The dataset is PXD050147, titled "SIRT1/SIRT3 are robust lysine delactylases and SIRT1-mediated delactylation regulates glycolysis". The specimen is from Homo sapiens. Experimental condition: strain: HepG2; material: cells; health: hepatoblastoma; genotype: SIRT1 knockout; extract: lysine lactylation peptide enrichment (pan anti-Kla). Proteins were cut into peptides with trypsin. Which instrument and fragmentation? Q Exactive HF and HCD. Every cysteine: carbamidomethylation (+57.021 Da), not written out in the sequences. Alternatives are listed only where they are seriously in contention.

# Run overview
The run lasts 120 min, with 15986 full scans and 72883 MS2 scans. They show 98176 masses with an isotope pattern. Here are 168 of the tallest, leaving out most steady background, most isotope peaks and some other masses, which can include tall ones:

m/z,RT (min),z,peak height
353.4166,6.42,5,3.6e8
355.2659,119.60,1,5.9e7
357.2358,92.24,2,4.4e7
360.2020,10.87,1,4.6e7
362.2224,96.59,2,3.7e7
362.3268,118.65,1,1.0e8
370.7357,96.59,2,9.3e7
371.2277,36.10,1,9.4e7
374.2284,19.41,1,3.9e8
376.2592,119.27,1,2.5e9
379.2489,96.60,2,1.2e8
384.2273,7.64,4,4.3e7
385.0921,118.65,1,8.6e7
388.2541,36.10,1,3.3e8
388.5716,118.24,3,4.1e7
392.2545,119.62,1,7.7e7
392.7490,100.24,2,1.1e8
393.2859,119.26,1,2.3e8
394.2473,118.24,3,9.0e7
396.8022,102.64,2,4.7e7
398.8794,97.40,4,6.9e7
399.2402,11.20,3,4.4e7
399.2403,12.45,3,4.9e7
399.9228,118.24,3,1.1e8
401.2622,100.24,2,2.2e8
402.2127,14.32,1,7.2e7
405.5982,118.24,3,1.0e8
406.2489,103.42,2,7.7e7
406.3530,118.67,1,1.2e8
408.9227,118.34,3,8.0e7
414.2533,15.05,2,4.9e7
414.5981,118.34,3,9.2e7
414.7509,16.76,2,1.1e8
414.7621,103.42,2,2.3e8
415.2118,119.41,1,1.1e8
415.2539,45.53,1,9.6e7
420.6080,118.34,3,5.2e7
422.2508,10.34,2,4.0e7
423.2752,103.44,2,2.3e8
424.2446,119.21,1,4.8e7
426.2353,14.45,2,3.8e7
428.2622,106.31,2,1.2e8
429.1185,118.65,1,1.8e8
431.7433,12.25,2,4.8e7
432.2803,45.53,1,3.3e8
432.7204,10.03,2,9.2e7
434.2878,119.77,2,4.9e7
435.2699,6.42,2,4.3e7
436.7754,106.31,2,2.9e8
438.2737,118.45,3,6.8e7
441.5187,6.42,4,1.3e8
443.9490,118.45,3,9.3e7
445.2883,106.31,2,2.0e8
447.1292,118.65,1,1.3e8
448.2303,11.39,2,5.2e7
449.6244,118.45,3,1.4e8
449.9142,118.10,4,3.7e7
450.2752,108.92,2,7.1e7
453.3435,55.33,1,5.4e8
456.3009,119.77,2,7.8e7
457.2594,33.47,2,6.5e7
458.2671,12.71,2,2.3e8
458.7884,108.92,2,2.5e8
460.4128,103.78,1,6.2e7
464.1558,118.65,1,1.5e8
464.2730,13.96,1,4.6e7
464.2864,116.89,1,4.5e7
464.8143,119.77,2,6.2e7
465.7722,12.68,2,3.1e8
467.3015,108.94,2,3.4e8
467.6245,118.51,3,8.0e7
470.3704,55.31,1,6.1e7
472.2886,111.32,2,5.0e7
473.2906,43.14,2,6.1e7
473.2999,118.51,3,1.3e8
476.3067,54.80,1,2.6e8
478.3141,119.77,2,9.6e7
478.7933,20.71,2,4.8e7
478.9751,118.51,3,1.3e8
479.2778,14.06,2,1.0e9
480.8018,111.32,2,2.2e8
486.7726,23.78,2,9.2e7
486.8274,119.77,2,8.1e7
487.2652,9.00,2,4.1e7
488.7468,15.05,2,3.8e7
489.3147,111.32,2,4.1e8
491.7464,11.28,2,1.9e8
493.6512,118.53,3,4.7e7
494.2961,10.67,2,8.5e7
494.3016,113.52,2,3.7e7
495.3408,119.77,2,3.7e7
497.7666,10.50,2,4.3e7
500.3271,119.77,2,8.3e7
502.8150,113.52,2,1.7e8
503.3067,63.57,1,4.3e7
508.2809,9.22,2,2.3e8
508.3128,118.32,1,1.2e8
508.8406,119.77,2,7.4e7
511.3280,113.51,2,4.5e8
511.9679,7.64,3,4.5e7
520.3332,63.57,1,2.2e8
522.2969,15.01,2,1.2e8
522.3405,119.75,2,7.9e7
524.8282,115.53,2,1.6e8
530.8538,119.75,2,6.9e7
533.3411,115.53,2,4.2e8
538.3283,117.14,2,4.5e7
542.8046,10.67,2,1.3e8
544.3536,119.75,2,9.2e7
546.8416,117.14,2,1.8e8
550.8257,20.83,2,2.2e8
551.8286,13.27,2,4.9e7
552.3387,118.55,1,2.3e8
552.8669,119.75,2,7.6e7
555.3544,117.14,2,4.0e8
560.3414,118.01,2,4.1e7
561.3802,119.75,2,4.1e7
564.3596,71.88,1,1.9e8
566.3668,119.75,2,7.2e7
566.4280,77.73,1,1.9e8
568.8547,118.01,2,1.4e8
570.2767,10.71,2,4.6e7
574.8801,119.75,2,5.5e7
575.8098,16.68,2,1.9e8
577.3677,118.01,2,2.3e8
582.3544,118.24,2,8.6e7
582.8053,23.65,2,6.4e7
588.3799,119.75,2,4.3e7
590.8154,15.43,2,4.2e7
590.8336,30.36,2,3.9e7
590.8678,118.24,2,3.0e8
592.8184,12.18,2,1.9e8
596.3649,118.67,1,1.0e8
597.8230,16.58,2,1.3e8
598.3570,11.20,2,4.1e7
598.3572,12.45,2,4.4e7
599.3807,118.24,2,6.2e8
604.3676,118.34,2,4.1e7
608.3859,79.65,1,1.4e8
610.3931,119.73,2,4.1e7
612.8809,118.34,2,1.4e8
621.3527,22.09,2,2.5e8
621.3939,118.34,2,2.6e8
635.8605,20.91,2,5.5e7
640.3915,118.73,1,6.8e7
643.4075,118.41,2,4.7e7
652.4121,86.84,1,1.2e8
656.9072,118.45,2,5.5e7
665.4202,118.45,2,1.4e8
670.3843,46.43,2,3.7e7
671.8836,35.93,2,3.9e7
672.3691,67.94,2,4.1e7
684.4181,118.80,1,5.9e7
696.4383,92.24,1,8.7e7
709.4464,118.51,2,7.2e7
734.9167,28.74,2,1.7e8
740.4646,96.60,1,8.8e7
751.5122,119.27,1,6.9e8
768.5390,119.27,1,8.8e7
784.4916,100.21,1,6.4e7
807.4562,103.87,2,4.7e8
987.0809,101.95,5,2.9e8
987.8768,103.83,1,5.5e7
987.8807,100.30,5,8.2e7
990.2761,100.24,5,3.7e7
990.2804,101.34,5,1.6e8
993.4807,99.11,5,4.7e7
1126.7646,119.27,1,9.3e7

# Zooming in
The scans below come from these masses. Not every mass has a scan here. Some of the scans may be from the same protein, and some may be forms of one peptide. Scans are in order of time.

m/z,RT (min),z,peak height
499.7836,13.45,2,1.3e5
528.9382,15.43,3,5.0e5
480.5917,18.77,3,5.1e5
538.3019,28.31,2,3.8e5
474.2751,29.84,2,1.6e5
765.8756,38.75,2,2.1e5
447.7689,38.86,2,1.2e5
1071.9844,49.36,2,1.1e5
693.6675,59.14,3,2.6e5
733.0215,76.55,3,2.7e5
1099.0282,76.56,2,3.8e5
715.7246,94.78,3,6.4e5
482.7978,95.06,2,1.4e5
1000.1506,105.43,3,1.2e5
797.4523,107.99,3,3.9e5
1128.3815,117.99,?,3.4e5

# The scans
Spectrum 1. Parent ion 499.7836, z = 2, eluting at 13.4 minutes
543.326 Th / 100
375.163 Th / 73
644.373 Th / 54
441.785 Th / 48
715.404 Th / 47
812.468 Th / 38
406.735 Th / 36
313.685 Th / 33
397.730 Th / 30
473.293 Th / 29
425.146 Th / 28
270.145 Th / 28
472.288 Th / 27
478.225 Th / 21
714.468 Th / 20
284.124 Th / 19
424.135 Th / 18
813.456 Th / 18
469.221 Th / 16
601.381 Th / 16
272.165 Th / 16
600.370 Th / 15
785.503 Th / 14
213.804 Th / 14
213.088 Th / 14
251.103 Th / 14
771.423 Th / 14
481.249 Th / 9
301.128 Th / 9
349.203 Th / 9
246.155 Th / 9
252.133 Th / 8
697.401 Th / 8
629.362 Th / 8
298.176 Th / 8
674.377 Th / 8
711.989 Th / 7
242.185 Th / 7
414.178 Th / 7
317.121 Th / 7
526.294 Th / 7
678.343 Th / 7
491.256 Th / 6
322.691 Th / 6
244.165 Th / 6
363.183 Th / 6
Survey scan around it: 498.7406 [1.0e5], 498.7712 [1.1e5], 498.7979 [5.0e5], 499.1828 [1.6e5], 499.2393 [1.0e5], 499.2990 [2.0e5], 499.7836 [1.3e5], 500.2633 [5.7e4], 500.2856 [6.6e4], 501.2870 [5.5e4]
Sequence: VSPATPK[+72.0211]AR, fairly confident
Identified fragments: y4+ at 543.326 | y5+ at 644.373 | y6+ at 715.404 | y7+ at 812.468 | y7++ at 406.735 | y5-H2O++ at 313.685 | y7-H2O++ at 397.730 | PAT internal at 270.145 | y4++ at 272.165 | y6-H2O++ at 349.203 | y2+ at 246.155 | PAT-H2O internal at 252.133 | y6-H2O+ at 697.401 | PK[+72.0211] internal at 298.176 | y4-NH3+ at 526.294 | y5++ at 322.691

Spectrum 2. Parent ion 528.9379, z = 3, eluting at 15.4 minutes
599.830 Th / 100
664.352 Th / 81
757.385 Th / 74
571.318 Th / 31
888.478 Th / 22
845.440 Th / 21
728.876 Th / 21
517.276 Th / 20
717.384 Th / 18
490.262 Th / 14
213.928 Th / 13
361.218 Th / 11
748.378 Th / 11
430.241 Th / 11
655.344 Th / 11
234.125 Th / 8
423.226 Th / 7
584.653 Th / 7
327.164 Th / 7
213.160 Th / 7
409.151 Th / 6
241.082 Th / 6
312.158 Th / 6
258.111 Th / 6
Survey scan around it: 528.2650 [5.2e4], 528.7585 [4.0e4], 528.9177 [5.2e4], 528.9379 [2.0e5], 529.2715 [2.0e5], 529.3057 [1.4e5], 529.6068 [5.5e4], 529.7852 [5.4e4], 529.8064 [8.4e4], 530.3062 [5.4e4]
Sequence: AGEEGPRPTK[+72.0211]ESVR, fairly confident
Identified fragments: y10++ at 599.830 | y11++ at 664.352 | y13++ at 757.385 | y9++ at 571.318 | y7+ at 888.478 | y12++ at 728.876 | y4+ at 490.262 | y3+ at 361.218 | y13-H2O++ at 748.378 | y11-H2O++ at 655.344 | b3+ at 258.111

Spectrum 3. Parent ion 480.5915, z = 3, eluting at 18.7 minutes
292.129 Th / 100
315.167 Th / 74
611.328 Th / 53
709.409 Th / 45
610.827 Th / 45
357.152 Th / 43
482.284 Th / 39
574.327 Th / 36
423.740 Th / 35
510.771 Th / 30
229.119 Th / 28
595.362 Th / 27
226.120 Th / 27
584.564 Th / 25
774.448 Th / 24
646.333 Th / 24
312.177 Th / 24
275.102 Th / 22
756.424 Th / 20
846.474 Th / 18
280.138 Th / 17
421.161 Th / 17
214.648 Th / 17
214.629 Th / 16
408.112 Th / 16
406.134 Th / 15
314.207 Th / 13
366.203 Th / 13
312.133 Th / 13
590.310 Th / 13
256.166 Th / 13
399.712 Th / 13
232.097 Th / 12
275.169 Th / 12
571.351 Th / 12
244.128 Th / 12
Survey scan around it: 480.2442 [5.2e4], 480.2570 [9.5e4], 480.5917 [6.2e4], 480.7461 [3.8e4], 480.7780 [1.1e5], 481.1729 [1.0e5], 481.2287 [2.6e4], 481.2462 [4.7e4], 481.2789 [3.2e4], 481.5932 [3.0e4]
Sequence: AFK[+72.0211]SSHNLAVHR picked at isotope +1, fairly confident
Identified fragments: y10++ isotope at 611.328 | y6+ at 709.409 | y10++ at 610.827 | y4+ at 482.284 | y7++ at 423.740 | y9++ at 510.771 | y5+ at 595.362 | y2+ at 312.177 | y7+ at 846.474 | SSH internal at 312.133

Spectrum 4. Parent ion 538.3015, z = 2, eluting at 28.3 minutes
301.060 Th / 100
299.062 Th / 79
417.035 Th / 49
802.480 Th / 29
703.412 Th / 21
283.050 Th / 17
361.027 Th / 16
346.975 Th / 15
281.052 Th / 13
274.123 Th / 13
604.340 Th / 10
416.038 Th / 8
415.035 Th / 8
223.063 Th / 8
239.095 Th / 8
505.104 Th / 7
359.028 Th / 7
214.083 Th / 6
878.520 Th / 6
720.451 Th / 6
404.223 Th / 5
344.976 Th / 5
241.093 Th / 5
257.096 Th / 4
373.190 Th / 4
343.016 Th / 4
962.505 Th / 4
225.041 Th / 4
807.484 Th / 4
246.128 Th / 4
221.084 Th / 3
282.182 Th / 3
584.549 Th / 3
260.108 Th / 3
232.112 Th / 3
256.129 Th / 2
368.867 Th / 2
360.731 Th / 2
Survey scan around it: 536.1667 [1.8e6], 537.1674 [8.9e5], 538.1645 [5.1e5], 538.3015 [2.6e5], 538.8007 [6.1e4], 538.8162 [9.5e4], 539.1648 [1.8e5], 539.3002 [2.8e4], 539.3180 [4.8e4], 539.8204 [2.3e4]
Sequence: LCVVK[+72.0211]TQR, fairly confident
Identified fragments: y6+ at 802.480 | y5+ at 703.412 | b2+ at 274.123 | y4+ at 604.340 | y3+ at 404.223 | b3+ at 373.190 | y7+ at 962.505 | a2+ at 246.128

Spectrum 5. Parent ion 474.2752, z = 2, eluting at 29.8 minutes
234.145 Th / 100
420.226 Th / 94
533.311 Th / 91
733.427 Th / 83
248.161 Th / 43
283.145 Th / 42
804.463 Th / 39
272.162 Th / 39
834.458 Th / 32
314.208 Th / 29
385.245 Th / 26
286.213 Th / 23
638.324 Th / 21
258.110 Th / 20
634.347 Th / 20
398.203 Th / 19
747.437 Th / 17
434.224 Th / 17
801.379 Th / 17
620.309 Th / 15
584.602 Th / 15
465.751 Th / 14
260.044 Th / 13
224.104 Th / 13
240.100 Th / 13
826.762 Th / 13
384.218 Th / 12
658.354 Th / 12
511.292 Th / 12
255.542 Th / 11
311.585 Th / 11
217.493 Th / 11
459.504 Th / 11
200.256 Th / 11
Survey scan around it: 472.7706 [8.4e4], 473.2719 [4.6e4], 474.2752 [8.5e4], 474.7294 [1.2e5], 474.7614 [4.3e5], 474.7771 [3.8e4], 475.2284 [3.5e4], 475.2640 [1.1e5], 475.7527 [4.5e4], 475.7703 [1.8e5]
Sequence: LSLK[+72.0211]ADTK, fairly confident
Identified fragments: y2+ at 248.161 | y7+ at 834.458 | b3+ at 314.208 | a3+ at 286.213 | y5+ at 634.347 | y6+ at 747.437 | y4+ at 434.224

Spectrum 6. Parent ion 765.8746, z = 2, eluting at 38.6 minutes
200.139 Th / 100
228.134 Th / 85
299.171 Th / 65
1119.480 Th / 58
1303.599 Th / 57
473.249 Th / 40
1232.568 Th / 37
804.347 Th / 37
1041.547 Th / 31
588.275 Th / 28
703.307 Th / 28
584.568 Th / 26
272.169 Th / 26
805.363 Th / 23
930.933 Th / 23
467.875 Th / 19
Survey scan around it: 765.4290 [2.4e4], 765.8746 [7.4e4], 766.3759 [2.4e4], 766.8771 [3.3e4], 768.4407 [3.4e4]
Sequence: NIALDK[+72.0211]TDDSNPR, leaning
Identified fragments: a2+ at 200.139 | b2+ at 228.134 | b3+ at 299.171 | y9+ at 1119.480 | y11+ at 1303.599 | y4+ at 473.249 | y10+ at 1232.568 | y7+ at 804.347 | y5+ at 588.275 | y6+ at 703.307 | y2+ at 272.169

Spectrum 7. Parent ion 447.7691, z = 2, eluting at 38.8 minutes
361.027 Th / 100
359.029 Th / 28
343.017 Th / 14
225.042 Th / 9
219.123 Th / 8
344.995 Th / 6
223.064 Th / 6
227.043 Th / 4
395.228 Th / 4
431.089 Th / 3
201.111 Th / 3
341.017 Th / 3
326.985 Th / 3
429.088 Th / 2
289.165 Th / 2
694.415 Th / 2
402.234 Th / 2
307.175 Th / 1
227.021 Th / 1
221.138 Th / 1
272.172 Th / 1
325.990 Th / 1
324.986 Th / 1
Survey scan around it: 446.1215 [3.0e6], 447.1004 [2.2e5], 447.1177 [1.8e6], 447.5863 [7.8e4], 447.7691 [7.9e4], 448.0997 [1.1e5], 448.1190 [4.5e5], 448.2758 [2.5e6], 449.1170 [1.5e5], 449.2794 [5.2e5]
Sequence: VTSLKFK[+72.0211], doubtful; alternatively VTSLK[+72.0211]FK, doubtful
Identified fragments (best match): y5+ at 694.415

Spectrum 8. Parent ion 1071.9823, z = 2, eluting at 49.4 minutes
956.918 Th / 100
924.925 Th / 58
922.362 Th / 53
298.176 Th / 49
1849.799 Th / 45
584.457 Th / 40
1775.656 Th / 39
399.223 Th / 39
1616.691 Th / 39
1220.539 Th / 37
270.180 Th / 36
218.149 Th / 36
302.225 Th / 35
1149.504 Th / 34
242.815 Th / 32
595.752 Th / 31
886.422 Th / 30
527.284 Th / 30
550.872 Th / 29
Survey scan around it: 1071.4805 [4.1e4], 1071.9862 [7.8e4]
Sequence: TQPK[+72.0211]TM[+15.9949]FAQVESDDEEAK picked at isotope +1, tentative
Identified fragments: y16++ at 956.918 | y16-CH4SO++ at 924.925 | y8+ at 922.362 | PK[+72.0211]T internal at 399.223 | y11+ at 1220.539 | y2+ at 218.149 | y10+ at 1149.504 | b4+ at 527.284

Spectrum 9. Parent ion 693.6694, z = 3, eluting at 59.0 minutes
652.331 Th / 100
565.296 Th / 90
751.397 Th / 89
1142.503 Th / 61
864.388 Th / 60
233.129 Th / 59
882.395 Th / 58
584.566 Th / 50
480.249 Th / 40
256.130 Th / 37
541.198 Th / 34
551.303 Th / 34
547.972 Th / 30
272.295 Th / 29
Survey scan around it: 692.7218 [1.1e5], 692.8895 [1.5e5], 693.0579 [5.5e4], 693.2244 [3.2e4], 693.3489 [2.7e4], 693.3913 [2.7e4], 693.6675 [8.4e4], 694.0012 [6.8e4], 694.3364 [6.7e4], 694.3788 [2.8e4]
Sequence: HAK[+72.0211]AAEDSPYWVSPAYSK, tentative
Identified fragments: y6+ at 652.331 | y5+ at 565.296 | y7+ at 751.397 | b10+ at 1142.503 | b8-H2O+ at 864.388 | b8+ at 882.395 | b4+ at 480.249 | SPA internal at 256.130 | b5+ at 551.303

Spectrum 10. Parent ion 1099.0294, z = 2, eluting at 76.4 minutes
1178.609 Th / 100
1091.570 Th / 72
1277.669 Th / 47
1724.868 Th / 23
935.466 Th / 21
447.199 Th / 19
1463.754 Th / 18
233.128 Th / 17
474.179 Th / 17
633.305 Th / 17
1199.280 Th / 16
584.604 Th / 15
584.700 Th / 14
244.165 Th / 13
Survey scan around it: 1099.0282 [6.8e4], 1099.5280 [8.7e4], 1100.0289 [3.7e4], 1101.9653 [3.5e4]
Sequence: AAEDSPYWVSPAYSK[+72.0211]TQPK, tentative
Identified fragments: y10+ at 1178.609 | y9+ at 1091.570 | y11+ at 1277.669 | PYW internal at 447.199 | y12+ at 1463.754 | b5+ at 474.179 | PYWVS internal at 633.305 | y2+ at 244.165

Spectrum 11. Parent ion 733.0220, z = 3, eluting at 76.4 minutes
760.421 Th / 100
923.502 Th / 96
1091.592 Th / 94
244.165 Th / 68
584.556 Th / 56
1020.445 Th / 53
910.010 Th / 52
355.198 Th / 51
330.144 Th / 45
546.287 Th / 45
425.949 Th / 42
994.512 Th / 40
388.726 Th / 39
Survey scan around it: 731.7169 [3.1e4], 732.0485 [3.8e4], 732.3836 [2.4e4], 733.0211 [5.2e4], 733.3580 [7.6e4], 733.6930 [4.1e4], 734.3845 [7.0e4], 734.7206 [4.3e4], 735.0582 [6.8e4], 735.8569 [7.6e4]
Sequence: AAEDSPYWVSPAYSK[+72.0211]TQPK, doubtful
Identified fragments: y6+ at 760.421 | y9+ at 1091.592 | y2+ at 244.165 | y3-NH3+ at 355.198 | y9++ at 546.287 | y8+ at 994.512

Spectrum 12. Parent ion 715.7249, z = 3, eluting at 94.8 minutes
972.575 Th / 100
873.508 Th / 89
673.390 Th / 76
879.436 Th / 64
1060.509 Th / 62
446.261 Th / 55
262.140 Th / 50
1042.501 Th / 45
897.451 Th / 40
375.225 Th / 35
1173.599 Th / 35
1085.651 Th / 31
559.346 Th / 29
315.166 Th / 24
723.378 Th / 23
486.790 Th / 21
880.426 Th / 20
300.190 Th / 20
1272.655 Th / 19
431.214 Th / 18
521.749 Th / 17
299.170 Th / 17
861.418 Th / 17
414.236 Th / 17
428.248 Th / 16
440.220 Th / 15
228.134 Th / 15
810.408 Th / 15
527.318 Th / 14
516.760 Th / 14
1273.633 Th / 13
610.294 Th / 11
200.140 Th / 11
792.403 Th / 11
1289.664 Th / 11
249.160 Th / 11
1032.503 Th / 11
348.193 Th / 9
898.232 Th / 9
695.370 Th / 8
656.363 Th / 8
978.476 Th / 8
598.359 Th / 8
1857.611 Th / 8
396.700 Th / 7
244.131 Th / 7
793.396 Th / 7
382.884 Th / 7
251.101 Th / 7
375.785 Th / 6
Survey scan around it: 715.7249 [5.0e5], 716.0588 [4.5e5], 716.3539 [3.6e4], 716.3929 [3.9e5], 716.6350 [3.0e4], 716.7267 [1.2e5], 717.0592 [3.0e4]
Sequence: VGTHGGTLSSYIVK[+72.0211]NIALDK, leaning
Identified fragments: y8+ at 972.575 | y7+ at 873.508 | y6+ at 673.390 | b10-H2O+ at 879.436 | b11+ at 1060.509 | y4+ at 446.261 | y2+ at 262.140 | b11-H2O+ at 1042.501 | b10+ at 897.451 | y3+ at 375.225 | b12+ at 1173.599 | y9+ at 1085.651 | y5+ at 559.346 | K[+72.0211]N internal at 315.166 | b8+ at 723.378 | y8++ at 486.790 | VK[+72.0211] internal at 300.190 | b13+ at 1272.655 | b11-H2O++ at 521.749 | NIA internal at 299.170 | VK[+72.0211]N internal at 414.236 | y4-H2O+ at 428.248 | b10-H2O++ at 440.220 | NI internal at 228.134 | b9+ at 810.408 | IVK[+72.0211]N internal at 527.318 | b7+ at 610.294 | NI-CO internal at 200.140 | b9-H2O+ at 792.403 | y6-NH3+ at 656.363 | b9-H2O++ at 396.700 | y2-H2O+ at 244.131 | SY internal at 251.101

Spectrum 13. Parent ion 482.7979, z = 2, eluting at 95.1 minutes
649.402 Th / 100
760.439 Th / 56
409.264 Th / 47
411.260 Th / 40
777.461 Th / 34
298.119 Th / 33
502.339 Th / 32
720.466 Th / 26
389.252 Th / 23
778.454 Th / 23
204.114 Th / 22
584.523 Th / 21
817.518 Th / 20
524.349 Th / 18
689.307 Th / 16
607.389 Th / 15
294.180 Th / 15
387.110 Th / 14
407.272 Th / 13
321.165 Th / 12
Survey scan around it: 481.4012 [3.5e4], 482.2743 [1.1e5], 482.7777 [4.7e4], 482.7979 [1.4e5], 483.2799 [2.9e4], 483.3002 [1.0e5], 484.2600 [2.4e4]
Sequence: FPLK[+72.0211]IFK, fairly confident
Identified fragments: y6++ at 409.264 | PLK[+72.0211] internal at 411.260 | y5+ at 720.466 | y6+ at 817.518 | PLK[+72.0211]I internal at 524.349 | y4+ at 607.389 | y2+ at 294.180 | y3+ at 407.272

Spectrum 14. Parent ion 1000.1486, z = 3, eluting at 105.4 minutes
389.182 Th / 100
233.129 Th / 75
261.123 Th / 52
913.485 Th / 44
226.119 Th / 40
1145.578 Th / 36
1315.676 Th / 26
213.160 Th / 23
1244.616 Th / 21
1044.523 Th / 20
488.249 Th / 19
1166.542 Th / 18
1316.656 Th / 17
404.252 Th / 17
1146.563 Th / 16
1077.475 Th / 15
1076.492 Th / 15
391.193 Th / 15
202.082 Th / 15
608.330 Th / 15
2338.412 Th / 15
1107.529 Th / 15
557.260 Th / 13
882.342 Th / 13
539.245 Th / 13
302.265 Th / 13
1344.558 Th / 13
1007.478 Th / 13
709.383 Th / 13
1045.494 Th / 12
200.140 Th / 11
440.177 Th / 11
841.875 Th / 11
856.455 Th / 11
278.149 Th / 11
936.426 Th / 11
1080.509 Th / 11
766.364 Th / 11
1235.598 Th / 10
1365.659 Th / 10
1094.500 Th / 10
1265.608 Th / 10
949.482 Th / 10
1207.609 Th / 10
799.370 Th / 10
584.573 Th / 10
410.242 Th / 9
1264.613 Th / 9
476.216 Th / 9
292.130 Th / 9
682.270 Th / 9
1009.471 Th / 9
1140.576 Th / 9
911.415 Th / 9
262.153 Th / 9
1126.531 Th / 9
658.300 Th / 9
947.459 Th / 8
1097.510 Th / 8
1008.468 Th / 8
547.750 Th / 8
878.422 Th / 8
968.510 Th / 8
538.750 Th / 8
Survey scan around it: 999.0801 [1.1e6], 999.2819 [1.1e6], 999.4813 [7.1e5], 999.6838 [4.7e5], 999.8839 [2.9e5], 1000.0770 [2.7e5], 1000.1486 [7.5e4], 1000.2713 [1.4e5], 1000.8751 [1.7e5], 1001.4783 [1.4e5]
Sequence: SGPSEVTGSDASGPDPQLAVTMGFTGFGK[+72.0211]K picked at isotope +1, doubtful
Identified fragments: y8+ at 913.485 | y10+ at 1145.578 | y12+ at 1315.676 | y11+ at 1244.616 | y9+ at 1044.523 | y3+ at 404.252 | y5+ at 608.330 | b6+ at 557.260 | b6-H2O+ at 539.245 | b15+ at 1344.558 | y6+ at 709.383 | b5-H2O+ at 440.177 | y7+ at 856.455 | PQLA internal at 410.242 | b7+ at 658.300

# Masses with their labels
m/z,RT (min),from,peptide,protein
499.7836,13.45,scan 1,VSPATPK[+72.0211]AR,FBRS
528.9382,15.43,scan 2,AGEEGPRPTK[+72.0211]ESVR,FBRS
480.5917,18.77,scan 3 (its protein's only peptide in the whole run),AFK[+72.0211]SSHNLAVHR picked at isotope +1,ZFP91 (rests on one peptide)
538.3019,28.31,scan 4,LCVVK[+72.0211]TQR,WDR70
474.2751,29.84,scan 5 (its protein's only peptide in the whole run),LSLK[+72.0211]ADTK,L3MBTL3 (rests on one peptide)
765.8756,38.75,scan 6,NIALDK[+72.0211]TDDSNPR (uncertain),"WDR70, if the peptide is right"
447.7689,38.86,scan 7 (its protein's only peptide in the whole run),VTSLKFK[+72.0211] (only a guess),"NF1, if the peptide is right (rests on one peptide)"
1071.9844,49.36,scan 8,TQPK[+72.0211]TM[+15.9949]FAQVESDDEEAK picked at isotope +1 (only a guess),"WDR70, if the peptide is right"
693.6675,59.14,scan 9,HAK[+72.0211]AAEDSPYWVSPAYSK (only a guess),"WDR70, if the peptide is right"
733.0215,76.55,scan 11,AAEDSPYWVSPAYSK[+72.0211]TQPK (only a guess),"WDR70, if the peptide is right"
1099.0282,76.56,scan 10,AAEDSPYWVSPAYSK[+72.0211]TQPK (only a guess),"WDR70, if the peptide is right"
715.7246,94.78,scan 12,VGTHGGTLSSYIVK[+72.0211]NIALDK (uncertain),"WDR70, if the peptide is right"
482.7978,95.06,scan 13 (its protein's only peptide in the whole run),FPLK[+72.0211]IFK,STIM1 (rests on one peptide)
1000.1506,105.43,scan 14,SGPSEVTGSDASGPDPQLAVTMGFTGFGK[+72.0211]K picked at isotope +1 (only a guess),"WDR70, if the peptide is right"
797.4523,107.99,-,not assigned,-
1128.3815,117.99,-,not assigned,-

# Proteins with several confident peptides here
- Scans 1 and 2: 2 peptides of Probable fibrosin-1 (FBRS, Q9HAH7). These scans cover residues 280-302 of its 460 residues.